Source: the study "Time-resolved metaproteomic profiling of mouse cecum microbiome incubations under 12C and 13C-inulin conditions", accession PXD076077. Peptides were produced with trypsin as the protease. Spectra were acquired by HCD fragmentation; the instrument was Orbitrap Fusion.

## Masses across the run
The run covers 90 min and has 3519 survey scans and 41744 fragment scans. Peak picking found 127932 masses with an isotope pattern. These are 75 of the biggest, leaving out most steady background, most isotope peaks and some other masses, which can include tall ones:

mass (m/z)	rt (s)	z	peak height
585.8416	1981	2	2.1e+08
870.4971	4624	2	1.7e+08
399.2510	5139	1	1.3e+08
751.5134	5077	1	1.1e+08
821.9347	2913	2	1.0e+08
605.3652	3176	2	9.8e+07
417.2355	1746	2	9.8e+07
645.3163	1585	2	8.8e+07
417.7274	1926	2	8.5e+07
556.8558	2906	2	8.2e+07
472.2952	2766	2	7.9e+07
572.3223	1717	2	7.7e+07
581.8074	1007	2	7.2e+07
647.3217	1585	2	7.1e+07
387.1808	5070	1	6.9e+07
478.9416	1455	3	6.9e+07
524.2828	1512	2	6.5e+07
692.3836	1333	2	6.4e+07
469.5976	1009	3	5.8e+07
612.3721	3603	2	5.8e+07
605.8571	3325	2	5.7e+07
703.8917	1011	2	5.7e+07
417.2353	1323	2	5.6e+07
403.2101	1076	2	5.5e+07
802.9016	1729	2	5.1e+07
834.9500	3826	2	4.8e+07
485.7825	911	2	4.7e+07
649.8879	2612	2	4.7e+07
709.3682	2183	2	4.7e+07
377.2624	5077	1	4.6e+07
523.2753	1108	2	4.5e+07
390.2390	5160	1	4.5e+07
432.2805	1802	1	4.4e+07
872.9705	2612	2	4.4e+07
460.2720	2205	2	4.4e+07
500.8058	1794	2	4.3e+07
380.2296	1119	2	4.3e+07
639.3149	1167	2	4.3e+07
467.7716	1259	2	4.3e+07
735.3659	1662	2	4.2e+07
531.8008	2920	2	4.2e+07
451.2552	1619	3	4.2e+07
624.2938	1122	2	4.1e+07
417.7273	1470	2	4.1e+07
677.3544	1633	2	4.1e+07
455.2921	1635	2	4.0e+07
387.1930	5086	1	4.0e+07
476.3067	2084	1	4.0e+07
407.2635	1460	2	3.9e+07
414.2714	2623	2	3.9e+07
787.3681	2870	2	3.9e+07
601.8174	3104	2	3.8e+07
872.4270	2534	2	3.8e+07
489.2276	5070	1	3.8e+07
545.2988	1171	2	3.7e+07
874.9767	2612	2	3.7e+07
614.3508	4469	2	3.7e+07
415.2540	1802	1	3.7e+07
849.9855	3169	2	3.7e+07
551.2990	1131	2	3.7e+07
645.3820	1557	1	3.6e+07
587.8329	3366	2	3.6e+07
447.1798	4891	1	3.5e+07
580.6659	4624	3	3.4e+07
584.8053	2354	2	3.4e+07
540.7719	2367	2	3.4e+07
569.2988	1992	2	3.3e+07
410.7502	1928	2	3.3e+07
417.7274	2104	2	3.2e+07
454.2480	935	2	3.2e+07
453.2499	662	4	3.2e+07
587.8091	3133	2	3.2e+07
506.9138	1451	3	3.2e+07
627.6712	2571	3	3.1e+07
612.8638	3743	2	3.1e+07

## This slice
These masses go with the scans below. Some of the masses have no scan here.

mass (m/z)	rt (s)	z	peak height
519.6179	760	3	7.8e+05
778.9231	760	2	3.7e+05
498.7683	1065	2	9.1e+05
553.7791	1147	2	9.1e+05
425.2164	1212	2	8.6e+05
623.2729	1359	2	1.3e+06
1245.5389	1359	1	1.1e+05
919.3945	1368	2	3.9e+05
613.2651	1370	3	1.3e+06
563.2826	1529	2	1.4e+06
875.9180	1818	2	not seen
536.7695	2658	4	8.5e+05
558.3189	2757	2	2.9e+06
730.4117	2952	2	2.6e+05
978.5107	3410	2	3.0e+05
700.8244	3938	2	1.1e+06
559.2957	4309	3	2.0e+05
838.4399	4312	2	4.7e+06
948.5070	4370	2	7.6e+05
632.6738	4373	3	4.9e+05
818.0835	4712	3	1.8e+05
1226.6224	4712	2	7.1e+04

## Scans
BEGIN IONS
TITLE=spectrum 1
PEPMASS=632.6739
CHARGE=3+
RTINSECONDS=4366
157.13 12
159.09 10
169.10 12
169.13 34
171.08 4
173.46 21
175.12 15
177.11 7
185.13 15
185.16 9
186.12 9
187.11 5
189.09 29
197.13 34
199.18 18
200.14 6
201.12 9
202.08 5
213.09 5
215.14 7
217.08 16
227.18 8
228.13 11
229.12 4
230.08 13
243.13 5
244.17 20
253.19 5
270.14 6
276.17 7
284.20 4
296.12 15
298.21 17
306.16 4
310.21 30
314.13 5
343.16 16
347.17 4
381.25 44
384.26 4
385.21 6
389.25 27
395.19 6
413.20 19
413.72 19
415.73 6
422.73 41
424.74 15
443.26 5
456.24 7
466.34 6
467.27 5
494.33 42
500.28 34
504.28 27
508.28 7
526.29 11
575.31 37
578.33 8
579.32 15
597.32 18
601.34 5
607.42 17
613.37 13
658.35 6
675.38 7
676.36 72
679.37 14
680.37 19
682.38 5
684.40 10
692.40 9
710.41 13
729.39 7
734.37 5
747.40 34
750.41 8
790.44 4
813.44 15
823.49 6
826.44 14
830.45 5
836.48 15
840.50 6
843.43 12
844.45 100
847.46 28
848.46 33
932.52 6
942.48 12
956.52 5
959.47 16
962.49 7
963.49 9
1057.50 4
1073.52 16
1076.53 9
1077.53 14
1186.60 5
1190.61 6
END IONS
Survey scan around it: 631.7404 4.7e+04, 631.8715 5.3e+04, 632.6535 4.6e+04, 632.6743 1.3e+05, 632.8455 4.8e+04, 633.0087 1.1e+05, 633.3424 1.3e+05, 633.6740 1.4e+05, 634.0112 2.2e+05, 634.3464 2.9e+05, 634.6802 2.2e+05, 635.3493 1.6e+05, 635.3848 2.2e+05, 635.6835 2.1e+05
Peptide: DTPVIALINDPATADLTR (99%)
Marked peaks: 157.13 = int IA-CO, 169.10 = int PA, 169.13 = int PV-CO, 175.12 = y1, 185.13 = int IA, 186.12 = y3-H2O++, 189.09 = a2, 197.13 = int PV, 199.18 = int LI-CO, 200.14 = int IN-CO, 201.12 = int DL-CO, 202.08 = int ND-CO, 213.09 = int DP, 215.14 = int LT, 217.08 = b2, 227.18 = int LI, 228.13 = int IN, 229.12 = int DL, 230.08 = int ND, 270.14 = int PAT, 276.17 = y2, 284.20 = int VIA, 296.12 = b3-H2O, 298.21 = int IAL, 310.21 = int PVI, 314.13 = b3, 343.16 = int IND, 381.25 = int PVIA, 385.21 = a4, 389.25 = y3, 395.19 = b4-H2O, 413.20 = b4, 413.72 = y8-H2O++, 422.73 = y8++, 456.24 = int LIND, 494.33 = int PVIAL, 504.28 = y4, 526.29 = b5, 575.31 = y5, 579.32 = b6-H2O, 597.32 = b6, 607.42 = int PVIALI, 658.35 = y6-H2O, 676.36 = y6, 692.40 = b7-H2O, 710.41 = b7, 729.39 = y7-H2O, 747.40 = y7, 823.49 = b8, 826.44 = y8-H2O, 844.45 = y8, 959.47 = y9, 1073.52 = y10, 1186.60 = y11

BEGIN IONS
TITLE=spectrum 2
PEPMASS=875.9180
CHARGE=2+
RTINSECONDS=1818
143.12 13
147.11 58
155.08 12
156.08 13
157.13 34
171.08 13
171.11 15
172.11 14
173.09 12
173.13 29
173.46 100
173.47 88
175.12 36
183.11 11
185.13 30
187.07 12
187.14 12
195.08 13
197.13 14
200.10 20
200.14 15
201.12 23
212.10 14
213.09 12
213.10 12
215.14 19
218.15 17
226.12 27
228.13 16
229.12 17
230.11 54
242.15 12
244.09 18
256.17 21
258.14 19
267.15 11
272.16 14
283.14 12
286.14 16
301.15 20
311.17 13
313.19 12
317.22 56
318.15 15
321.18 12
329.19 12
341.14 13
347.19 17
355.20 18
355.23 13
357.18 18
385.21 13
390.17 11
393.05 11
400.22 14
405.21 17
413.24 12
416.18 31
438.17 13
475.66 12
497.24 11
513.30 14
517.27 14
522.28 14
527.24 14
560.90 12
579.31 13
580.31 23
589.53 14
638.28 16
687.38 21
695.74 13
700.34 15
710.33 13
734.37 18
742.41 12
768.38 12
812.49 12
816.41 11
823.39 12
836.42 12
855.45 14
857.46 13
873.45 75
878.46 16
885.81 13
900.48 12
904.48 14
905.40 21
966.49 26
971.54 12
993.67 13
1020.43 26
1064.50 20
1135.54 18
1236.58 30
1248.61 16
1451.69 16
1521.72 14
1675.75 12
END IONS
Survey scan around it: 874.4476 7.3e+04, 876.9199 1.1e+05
Peptide: unidentified

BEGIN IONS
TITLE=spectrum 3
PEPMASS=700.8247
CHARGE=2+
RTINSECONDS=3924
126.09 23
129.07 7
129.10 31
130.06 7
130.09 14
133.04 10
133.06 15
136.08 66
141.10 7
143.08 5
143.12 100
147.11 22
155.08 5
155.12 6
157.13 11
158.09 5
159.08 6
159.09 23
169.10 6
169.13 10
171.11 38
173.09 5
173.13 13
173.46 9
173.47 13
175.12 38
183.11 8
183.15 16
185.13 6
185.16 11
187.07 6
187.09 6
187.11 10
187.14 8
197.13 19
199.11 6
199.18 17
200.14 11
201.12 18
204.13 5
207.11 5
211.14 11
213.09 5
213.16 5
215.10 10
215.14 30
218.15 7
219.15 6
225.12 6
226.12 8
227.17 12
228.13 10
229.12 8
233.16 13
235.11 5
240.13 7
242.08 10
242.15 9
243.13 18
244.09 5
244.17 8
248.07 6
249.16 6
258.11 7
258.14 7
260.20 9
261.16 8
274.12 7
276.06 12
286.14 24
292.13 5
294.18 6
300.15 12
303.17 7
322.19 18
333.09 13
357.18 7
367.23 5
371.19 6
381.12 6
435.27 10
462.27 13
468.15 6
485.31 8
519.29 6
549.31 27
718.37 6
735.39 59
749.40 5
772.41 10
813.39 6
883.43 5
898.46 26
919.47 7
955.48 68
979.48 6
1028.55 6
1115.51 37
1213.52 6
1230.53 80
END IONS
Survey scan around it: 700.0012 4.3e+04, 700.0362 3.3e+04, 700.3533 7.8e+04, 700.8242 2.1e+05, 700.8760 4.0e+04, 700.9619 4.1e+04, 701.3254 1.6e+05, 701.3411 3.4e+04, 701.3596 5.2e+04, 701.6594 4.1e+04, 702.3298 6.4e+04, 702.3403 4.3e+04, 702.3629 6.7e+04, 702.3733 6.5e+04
Peptide: AVDC[Carbamidomethyl]GYWNLFR (99%)
Marked peaks: 133.04 = C(cam) immonium, 136.08 = Y immonium, 143.12 = a2, 158.09 = y1-NH3, 159.09 = W immonium, 171.11 = b2, 175.12 = y1, 187.11 = int VD-CO, 200.14 = int NL-CO, 215.10 = int VD, 228.13 = int NL, 233.16 = int LF-CO, 248.07 = int DC[Carbamidomethyl]-CO, 258.14 = a3, 261.16 = int LF, 276.06 = int DC[Carbamidomethyl], 286.14 = b3, 322.19 = y2, 333.09 = int DC[Carbamidomethyl]G, 381.12 = int C[Carbamidomethyl]GY, 435.27 = y3, 549.31 = y4, 718.37 = y5-NH3, 735.39 = y5, 898.46 = y6, 955.48 = y7, 1115.51 = y8, 1213.52 = y9-NH3, 1230.53 = y9

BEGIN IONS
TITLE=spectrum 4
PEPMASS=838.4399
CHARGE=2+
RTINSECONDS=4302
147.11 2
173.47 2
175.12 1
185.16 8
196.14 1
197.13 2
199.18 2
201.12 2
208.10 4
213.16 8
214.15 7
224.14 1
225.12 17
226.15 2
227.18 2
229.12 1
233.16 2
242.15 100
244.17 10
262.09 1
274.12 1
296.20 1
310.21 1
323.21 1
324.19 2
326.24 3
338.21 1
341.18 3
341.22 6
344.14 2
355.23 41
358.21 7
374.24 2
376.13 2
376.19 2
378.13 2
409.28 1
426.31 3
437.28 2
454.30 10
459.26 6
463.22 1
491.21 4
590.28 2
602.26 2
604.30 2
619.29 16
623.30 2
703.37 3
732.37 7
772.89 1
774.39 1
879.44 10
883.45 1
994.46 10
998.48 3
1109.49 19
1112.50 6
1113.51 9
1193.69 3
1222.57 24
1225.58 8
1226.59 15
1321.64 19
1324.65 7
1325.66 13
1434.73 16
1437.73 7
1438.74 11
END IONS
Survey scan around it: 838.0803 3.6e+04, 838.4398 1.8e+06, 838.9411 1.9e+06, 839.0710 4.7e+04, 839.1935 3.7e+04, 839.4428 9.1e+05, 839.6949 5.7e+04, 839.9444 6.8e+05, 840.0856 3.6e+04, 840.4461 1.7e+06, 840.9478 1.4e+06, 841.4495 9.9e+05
Peptide: IQIVLDDFIC[Carbamidomethyl]TNPK (99%)
Marked peaks: 147.11 = y1, 185.16 = int IV-CO, 201.12 = int LD-CO, 213.16 = int IV, 214.15 = a2, 224.14 = b2-H2O, 225.12 = b2-NH3, 226.15 = y2-H2O, 229.12 = int LD, 242.15 = b2, 244.17 = y2, 262.09 = int C[Carbamidomethyl]T, 274.12 = int IC[Carbamidomethyl], 326.24 = int IVL, 338.21 = b3-NH3, 341.18 = y3-NH3, 341.22 = int QIV, 344.14 = int LDD, 355.23 = b3, 358.21 = y3, 376.13 = int C[Carbamidomethyl]TN, 376.19 = int DFI, 378.13 = int DDF, 426.31 = a4, 437.28 = b4-NH3, 454.30 = b4, 459.26 = y4, 491.21 = int LDDF, 602.26 = y5-NH3, 619.29 = y5, 732.37 = y6, 772.89 = y13-H2O++, 879.44 = y7, 994.46 = y8, 1109.49 = y9, 1222.57 = y10, 1321.64 = y11, 1434.73 = y12

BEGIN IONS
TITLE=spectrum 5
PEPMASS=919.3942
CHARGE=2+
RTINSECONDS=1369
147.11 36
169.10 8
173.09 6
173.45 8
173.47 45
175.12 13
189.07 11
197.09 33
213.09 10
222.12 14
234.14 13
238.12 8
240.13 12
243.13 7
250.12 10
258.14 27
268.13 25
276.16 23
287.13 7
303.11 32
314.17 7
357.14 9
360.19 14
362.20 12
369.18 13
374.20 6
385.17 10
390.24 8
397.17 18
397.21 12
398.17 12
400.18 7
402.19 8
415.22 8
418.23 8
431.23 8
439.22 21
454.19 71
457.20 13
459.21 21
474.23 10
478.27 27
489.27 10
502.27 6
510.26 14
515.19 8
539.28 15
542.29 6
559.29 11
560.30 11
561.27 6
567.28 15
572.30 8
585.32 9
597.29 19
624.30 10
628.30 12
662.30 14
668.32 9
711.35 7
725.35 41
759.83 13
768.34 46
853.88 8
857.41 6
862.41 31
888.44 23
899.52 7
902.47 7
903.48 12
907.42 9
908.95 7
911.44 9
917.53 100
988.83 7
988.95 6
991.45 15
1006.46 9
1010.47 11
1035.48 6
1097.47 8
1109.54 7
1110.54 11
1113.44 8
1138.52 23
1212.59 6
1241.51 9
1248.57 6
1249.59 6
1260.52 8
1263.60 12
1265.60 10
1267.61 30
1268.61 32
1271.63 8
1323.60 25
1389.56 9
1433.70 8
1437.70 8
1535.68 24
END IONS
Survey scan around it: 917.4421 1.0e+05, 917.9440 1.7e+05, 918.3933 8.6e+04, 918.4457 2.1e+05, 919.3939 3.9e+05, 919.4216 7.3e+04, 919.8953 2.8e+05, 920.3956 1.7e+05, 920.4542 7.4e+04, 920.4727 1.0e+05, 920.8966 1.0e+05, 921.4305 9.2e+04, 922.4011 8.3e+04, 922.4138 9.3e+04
Peptide: MGNPDGQFEHGASAYEK (99%)
Marked peaks: 147.11 = y1, 189.07 = b2, 258.14 = y2-H2O, 276.16 = y2, 287.13 = int GASA, 303.11 = b3, 398.17 = int PDGQ, 439.22 = y3, 510.26 = y4, 515.19 = b5, 597.29 = y5, 662.30 = y12++, 668.32 = y6, 725.35 = y7, 759.83 = y14-NH3++, 768.34 = y14++, 853.88 = y16++, 862.41 = y8, 991.45 = y9, 1113.44 = b10, 1138.52 = y10, 1241.51 = b12, 1248.57 = y11-H2O, 1249.59 = y11-H2O M+1, 1323.60 = y12, 1535.68 = y14

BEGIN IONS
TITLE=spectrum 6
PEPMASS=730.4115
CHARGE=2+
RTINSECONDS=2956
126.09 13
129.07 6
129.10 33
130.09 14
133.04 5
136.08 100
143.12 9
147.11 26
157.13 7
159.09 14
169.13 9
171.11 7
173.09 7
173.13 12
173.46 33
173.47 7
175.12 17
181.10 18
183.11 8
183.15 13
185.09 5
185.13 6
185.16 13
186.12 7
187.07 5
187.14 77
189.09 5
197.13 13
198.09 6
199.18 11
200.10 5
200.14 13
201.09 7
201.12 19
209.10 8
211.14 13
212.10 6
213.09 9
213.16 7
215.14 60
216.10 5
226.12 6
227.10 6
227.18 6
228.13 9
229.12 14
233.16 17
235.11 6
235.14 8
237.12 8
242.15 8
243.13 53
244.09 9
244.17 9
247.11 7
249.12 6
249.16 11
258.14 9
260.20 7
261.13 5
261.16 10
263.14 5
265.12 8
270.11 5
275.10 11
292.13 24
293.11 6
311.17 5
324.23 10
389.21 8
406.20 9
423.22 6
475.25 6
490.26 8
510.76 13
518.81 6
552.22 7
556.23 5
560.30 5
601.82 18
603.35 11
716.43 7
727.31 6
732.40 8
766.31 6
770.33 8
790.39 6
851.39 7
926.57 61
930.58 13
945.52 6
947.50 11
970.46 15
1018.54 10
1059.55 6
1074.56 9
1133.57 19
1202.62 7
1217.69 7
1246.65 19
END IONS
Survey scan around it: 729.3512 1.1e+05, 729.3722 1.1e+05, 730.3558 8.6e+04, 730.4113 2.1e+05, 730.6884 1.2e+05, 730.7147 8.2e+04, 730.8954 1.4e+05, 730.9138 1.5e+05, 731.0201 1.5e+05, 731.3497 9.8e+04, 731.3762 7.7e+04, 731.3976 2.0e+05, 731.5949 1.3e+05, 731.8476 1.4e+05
Peptide: IEYQPLILTAGNK (99%)
Marked peaks: 129.10 = y1-H2O, 130.09 = y1-NH3, 136.08 = Y immonium, 147.11 = y1, 215.14 = a2, 243.13 = b2, 261.16 = y2, 324.23 = int PLI, 389.21 = y4, 406.20 = b3, 490.26 = y5, 518.81 = y10-H2O++, 603.35 = y6, 716.43 = y7, 926.57 = y9, 1217.69 = y11

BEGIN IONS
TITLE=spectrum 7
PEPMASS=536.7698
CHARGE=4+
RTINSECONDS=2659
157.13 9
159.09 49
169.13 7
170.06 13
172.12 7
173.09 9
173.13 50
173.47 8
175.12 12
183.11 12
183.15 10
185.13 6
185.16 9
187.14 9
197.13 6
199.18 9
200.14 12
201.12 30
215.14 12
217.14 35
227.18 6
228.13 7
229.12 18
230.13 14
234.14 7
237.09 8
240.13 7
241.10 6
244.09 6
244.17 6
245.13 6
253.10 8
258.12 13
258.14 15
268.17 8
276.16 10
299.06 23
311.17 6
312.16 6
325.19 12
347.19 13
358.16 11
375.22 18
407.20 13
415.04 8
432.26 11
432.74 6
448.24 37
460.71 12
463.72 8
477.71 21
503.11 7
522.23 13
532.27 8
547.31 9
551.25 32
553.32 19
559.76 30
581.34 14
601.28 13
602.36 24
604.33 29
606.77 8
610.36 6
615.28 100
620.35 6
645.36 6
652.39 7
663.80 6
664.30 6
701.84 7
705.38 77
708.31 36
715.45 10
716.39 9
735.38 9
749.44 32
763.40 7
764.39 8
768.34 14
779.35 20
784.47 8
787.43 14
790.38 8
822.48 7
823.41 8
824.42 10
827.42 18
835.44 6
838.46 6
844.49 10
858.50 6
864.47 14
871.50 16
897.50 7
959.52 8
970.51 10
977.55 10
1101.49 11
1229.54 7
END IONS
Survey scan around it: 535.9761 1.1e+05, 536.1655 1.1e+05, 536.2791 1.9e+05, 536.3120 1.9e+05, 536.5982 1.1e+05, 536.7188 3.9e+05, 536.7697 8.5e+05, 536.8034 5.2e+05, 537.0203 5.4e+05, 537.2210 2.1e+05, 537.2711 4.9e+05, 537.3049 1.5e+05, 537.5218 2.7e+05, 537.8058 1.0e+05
Peptide: GATHYTHWFQPLTGVTAEK (99%)
Marked peaks: 159.09 = W immonium, 258.14 = y2-H2O, 276.16 = y2, 347.19 = y3, 448.24 = y4, 477.71 = b8++, 532.27 = precursor-H2O++++, 547.31 = y5, 551.25 = b9++, 604.33 = y6, 615.28 = b10++, 663.80 = b11++, 664.30 = b11++ M+1, 705.38 = y7, 768.34 = b7, 897.50 = y9-H2O, 1101.49 = b9, 1229.54 = b10

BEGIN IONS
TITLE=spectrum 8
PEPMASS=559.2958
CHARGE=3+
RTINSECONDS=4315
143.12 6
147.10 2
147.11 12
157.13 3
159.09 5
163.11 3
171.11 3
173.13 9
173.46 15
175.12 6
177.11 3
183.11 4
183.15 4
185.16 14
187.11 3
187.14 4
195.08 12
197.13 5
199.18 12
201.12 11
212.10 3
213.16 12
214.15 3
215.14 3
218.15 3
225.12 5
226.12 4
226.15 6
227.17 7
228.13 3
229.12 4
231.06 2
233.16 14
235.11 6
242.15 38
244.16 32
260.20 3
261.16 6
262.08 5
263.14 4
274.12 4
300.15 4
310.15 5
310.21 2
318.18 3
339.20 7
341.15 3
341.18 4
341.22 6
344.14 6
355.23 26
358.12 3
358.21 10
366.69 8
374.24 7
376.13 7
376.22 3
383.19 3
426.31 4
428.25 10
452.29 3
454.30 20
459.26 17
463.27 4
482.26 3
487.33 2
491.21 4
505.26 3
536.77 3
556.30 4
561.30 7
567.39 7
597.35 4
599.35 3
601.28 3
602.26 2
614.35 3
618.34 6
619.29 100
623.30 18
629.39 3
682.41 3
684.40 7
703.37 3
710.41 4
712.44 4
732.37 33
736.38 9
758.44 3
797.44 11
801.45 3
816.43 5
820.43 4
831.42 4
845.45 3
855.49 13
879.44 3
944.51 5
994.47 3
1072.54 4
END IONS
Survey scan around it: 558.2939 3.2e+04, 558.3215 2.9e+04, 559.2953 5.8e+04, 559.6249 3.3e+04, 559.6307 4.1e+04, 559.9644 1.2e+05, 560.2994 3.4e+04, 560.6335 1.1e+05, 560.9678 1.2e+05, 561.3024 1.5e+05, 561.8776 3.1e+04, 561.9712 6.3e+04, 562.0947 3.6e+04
The same neutral mass as scan 4, in a different charge state and at about the same time. Recurring here: scan 4's y1, y2, y3, y4, y5, y6, y7 and y8.
Peptide: IQIVLDDFIC[Carbamidomethyl]TNPK (99%)
Marked peaks: 147.11 = y1, 185.16 = int IV-CO, 201.12 = int LD-CO, 212.10 = int NP, 213.16 = int IV, 214.15 = a2, 225.12 = b2-NH3, 226.15 = y2-H2O, 229.12 = int LD, 231.06 = int DD, 233.16 = int FI-CO, 242.15 = b2, 244.16 = y2, 261.16 = int FI, 262.08 = int C[Carbamidomethyl]T, 274.12 = int IC[Carbamidomethyl], 310.15 = y5++, 341.18 = y3-NH3, 341.22 = int QIV, 344.14 = int LDD, 355.23 = b3, 358.12 = int C[Carbamidomethyl]TN-H2O, 358.21 = y3, 366.69 = y6++, 376.13 = int C[Carbamidomethyl]TN, 426.31 = a4, 454.30 = b4, 459.26 = y4, 491.21 = int LDDF, 567.39 = b5, 601.28 = y5-H2O, 602.26 = y5-NH3, 619.29 = y5, 682.41 = b6, 732.37 = y6, 797.44 = b7, 879.44 = y7, 944.51 = b8, 994.47 = y8

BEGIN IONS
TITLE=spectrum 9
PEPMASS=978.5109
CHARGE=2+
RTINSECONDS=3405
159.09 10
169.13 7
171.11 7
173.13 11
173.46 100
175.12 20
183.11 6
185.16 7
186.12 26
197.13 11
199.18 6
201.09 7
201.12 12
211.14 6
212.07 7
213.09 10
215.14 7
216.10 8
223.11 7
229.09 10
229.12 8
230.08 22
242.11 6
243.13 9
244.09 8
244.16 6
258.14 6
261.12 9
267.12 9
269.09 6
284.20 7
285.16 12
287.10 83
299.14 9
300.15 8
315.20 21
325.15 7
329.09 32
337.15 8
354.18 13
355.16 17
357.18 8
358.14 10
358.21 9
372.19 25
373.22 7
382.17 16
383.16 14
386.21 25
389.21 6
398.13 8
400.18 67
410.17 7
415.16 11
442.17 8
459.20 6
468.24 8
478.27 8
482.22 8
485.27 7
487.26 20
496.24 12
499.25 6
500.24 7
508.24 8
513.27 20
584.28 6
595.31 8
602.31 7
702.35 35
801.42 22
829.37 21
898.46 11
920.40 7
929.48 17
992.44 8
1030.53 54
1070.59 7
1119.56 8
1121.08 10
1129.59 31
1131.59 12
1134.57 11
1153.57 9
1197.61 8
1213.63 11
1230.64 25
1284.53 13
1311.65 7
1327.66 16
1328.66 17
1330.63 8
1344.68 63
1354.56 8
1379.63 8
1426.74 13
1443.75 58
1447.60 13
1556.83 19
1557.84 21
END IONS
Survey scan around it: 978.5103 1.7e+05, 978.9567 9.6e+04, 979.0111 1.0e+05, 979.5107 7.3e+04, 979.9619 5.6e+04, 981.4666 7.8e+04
Peptide: DNGLIVNTVTQVTNTPNR (98%)
Marked peaks: 171.11 = int GL, 173.13 = int TV-CO, 175.12 = y1, 183.11 = int TV-H2O, 201.12 = int TV, 212.07 = b2-H2O, 216.10 = int NT, 230.08 = b2, 269.09 = b3-H2O, 284.20 = int GLI, 285.16 = int NGL, 287.10 = b3, 372.19 = a4, 382.17 = b4-H2O, 383.16 = b4-NH3, 386.21 = y3, 400.18 = b4, 485.27 = a5, 487.26 = y4, 496.24 = b5-NH3, 513.27 = b5, 584.28 = y5-NH3, 595.31 = b6-NH3, 702.35 = y6, 801.42 = y7, 929.48 = y8, 1030.53 = y9, 1129.59 = y10, 1230.64 = y11, 1327.66 = y12-NH3, 1328.66 = y12-NH3 M+1, 1344.68 = y12, 1426.74 = y13-NH3, 1443.75 = y13, 1556.83 = y14, 1557.84 = y14 M+1

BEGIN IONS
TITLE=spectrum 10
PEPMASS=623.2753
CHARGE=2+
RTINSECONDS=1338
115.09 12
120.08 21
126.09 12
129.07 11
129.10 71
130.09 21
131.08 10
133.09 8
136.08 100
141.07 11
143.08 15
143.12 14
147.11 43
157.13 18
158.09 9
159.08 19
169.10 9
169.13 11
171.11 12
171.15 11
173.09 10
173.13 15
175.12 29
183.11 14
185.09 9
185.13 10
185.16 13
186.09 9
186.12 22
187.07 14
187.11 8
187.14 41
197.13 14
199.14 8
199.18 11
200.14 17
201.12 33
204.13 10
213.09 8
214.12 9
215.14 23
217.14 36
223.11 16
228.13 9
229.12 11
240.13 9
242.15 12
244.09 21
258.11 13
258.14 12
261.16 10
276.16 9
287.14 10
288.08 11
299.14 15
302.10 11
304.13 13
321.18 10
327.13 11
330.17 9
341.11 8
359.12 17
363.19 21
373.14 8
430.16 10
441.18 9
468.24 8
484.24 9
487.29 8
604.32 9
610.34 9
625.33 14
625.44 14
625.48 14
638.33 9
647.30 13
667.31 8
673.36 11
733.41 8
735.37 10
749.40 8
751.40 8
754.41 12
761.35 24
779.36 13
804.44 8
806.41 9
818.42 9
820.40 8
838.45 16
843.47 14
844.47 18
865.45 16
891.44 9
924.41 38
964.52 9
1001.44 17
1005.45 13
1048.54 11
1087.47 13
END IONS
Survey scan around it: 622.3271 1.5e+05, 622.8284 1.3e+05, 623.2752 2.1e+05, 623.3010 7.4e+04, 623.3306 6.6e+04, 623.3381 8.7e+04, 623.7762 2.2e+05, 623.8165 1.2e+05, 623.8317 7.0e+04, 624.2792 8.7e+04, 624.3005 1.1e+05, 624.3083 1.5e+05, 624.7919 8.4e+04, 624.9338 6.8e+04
Peptide: ASYYNYYSSK (99%)
Marked peaks: 129.10 = y1-H2O, 130.09 = y1-NH3, 131.08 = a2, 136.08 = Y immonium, 141.07 = b2-H2O, 147.11 = y1, 159.08 = b2, 304.13 = b3-H2O, 321.18 = y3, 441.18 = int YYN, 484.24 = y4, 647.30 = y5, 761.35 = y6, 924.41 = y7, 1087.47 = y8

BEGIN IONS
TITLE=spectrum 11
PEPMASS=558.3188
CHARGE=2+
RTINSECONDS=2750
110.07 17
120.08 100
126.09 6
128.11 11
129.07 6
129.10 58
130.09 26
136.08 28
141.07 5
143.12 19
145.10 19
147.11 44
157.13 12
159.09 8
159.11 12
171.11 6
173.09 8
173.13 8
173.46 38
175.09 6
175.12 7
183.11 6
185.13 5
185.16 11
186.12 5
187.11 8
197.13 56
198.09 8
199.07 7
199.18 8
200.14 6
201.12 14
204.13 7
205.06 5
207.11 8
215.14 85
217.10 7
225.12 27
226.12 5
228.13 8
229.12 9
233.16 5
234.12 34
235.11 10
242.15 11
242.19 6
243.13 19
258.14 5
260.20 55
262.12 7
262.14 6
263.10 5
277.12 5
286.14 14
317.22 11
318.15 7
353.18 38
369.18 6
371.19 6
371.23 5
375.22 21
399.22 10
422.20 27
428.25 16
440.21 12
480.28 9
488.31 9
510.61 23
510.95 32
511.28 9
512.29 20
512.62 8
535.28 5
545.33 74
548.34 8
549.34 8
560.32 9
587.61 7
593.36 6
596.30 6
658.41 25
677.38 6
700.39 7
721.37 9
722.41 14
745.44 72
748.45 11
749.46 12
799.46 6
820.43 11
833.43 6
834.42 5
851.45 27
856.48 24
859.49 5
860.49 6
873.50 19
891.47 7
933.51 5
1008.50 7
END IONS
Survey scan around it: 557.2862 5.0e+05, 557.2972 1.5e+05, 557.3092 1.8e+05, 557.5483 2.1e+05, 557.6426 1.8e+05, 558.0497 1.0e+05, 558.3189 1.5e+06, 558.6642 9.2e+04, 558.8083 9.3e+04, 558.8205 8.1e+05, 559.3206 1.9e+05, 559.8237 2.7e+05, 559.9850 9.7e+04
Peptide: ELQSLGLDIK (80%); ELQSIGLDIK (15%)
Marked peaks (first sequence): 129.10 = y1-H2O, 130.09 = y1-NH3, 147.11 = y1, 215.14 = a2, 225.12 = b2-H2O, 242.19 = y2-H2O, 243.13 = b2, 258.14 = int SLG, 260.20 = y2, 286.14 = int GLD, 353.18 = b3-H2O, 371.19 = b3, 371.23 = int SLGL, 375.22 = y3, 399.22 = int LGLD, 428.25 = y8-H2O++, 440.21 = b4-H2O, 488.31 = y4, 545.33 = y5, 658.41 = y6, 745.44 = y7, 856.48 = y8-NH3, 873.50 = y8

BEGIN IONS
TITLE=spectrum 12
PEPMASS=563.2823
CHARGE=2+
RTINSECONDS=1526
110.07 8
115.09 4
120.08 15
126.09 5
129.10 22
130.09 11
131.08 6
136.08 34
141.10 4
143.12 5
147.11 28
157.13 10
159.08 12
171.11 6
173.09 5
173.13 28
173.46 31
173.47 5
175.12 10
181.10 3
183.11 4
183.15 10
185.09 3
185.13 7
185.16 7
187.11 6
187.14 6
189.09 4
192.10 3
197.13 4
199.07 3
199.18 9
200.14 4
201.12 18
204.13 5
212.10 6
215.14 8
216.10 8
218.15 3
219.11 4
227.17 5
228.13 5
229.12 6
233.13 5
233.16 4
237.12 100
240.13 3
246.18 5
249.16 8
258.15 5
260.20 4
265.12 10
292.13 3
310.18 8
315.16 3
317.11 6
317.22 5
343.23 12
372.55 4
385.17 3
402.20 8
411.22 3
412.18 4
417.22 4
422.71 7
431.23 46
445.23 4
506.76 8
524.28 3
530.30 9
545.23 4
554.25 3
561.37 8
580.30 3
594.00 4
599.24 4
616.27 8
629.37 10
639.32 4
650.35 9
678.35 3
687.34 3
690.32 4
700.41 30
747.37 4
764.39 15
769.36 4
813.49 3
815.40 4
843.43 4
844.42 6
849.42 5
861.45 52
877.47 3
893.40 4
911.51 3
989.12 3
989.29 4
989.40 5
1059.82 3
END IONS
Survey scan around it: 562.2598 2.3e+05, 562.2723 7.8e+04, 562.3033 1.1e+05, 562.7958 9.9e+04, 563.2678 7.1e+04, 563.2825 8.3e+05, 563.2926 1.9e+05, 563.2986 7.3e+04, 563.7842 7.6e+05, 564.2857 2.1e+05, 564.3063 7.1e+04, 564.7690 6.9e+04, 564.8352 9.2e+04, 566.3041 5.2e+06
Peptide: TYPNGFEAVK (99%)
Marked peaks: 120.08 = F immonium, 129.10 = y1-H2O, 130.09 = y1-NH3, 136.08 = Y immonium, 147.11 = y1, 237.12 = a2, 246.18 = y2, 265.12 = b2, 317.22 = y3, 422.71 = y8-NH3++, 431.23 = y8++, 545.23 = int PNGFE, 616.27 = int PNGFEA, 650.35 = y6, 747.37 = y7-NH3, 764.39 = y7, 844.42 = y8-NH3, 861.45 = y8

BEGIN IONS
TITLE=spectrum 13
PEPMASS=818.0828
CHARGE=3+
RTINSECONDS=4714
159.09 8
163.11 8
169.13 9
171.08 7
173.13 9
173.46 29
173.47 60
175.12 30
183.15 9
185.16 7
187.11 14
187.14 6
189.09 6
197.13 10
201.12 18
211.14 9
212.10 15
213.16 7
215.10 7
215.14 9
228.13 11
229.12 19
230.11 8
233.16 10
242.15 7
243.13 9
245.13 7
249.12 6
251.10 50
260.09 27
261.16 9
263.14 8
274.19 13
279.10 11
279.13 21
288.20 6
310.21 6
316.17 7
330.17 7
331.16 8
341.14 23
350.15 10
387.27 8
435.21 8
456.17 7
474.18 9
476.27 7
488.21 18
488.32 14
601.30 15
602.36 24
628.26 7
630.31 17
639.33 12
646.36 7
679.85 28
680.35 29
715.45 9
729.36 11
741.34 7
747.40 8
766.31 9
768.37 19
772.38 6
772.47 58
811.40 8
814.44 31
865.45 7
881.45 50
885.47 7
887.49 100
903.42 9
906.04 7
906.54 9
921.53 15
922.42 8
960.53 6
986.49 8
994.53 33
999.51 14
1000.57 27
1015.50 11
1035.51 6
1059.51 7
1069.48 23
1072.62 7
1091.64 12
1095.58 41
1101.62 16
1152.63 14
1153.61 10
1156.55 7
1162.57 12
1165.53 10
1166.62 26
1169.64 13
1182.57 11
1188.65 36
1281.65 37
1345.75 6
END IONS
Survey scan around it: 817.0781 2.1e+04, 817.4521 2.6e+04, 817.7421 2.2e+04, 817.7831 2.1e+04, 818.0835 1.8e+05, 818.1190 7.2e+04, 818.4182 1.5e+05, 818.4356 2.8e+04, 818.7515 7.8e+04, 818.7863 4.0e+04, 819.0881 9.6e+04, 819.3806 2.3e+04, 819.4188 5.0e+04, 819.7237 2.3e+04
Peptide: DYPNEFIQTGVSTIDGLNTLVR (99%)
Marked peaks: 175.12 = y1, 251.10 = a2, 274.19 = y2, 279.10 = b2, 330.17 = int TID, 341.14 = int PNE, 387.27 = y3, 488.21 = int PNEF, 488.32 = y4, 601.30 = int PNEFI, 602.36 = y5, 715.45 = y6, 729.36 = int PNEFIQ, 766.31 = b6, 772.47 = y7, 887.49 = y8, 1000.57 = y9, 1101.62 = y10, 1188.65 = y11

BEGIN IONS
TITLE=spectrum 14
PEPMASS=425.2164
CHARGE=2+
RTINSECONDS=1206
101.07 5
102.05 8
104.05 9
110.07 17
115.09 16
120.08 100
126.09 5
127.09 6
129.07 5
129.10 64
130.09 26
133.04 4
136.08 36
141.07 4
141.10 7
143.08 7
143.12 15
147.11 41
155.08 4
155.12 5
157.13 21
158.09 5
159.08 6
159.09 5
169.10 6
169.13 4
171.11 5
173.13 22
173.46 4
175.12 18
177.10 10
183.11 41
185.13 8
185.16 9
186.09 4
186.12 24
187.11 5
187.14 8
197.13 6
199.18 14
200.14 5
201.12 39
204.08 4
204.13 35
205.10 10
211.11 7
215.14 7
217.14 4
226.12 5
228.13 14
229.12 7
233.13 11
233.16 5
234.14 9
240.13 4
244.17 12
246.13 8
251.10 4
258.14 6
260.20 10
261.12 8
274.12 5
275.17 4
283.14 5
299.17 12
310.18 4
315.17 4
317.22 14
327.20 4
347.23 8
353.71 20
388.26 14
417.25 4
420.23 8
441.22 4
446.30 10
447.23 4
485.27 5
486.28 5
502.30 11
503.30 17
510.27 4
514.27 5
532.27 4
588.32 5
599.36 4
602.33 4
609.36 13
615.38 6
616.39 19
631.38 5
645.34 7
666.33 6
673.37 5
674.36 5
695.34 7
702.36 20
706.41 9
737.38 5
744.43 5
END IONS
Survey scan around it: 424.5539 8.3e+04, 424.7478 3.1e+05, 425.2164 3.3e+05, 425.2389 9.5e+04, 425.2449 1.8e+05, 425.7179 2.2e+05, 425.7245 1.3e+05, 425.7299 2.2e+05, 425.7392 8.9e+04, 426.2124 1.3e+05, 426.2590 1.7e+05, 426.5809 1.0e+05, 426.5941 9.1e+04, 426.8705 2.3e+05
Peptide: FGGPAWSK (99%)
Marked peaks: 120.08 = F immonium, 129.10 = y1-H2O, 130.09 = y1-NH3, 147.11 = y1, 159.09 = W immonium, 177.10 = a2, 205.10 = b2, 226.12 = int GPA, 234.14 = y2, 283.14 = int GGPA, 420.23 = y3, 588.32 = y5, 645.34 = y6, 702.36 = y7

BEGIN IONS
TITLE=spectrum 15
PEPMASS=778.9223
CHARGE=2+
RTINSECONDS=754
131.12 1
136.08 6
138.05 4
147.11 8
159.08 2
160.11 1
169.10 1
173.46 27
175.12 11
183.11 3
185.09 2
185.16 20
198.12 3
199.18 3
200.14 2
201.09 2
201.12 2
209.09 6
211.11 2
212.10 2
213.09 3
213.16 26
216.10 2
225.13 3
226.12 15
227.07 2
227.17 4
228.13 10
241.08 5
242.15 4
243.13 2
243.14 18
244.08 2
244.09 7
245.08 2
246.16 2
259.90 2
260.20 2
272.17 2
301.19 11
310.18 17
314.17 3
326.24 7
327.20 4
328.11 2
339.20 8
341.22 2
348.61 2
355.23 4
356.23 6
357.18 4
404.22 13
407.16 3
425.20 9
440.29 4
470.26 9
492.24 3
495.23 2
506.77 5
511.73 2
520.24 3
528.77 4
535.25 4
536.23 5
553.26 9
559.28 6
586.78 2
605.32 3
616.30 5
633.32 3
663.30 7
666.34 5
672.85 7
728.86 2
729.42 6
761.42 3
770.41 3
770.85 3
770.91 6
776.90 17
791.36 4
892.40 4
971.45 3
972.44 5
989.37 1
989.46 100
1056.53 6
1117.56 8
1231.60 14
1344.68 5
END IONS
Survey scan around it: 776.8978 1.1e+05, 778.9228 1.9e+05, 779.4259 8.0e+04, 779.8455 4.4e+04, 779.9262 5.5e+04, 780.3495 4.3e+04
Peptide: LVINKPTQGSDSAAR (99%)
Marked peaks: 159.08 = int SA, 175.12 = y1, 185.16 = a2, 200.14 = int IN-CO, 213.16 = b2, 228.13 = int IN, 243.14 = int NK, 246.16 = y2, 326.24 = b3, 327.20 = int VIN, 356.23 = int INK, 404.22 = y4, 440.29 = b4, 495.23 = y10++, 559.28 = y11++, 616.30 = y12++, 663.30 = y7, 672.85 = y13++, 770.41 = precursor-NH3++, 791.36 = y8, 892.40 = y9, 971.45 = y10-H2O, 972.44 = y10-NH3, 989.46 = y10, 1117.56 = y11, 1231.60 = y12, 1344.68 = y13

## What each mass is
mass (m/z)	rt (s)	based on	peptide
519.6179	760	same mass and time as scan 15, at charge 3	LVINKPTQGSDSAAR
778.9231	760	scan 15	LVINKPTQGSDSAAR
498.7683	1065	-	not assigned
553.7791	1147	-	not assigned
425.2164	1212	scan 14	FGGPAWSK
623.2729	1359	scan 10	ASYYNYYSSK
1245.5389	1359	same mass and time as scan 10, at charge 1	ASYYNYYSSK
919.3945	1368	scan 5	MGNPDGQFEHGASAYEK
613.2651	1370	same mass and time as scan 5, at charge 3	MGNPDGQFEHGASAYEK
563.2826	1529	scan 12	TYPNGFEAVK
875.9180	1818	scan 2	not assigned
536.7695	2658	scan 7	GATHYTHWFQPLTGVTAEK
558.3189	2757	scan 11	ELQSLGLDIK (I or L uncertain)
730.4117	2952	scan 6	IEYQPLILTAGNK
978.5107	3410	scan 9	DNGLIVNTVTQVTNTPNR
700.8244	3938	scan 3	AVDC[Carbamidomethyl]GYWNLFR
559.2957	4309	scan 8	IQIVLDDFIC[Carbamidomethyl]TNPK
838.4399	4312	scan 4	IQIVLDDFIC[Carbamidomethyl]TNPK
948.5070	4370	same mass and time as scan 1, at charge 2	DTPVIALINDPATADLTR
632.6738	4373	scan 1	DTPVIALINDPATADLTR
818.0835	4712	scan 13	DYPNEFIQTGVSTIDGLNTLVR
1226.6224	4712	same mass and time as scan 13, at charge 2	DYPNEFIQTGVSTIDGLNTLVR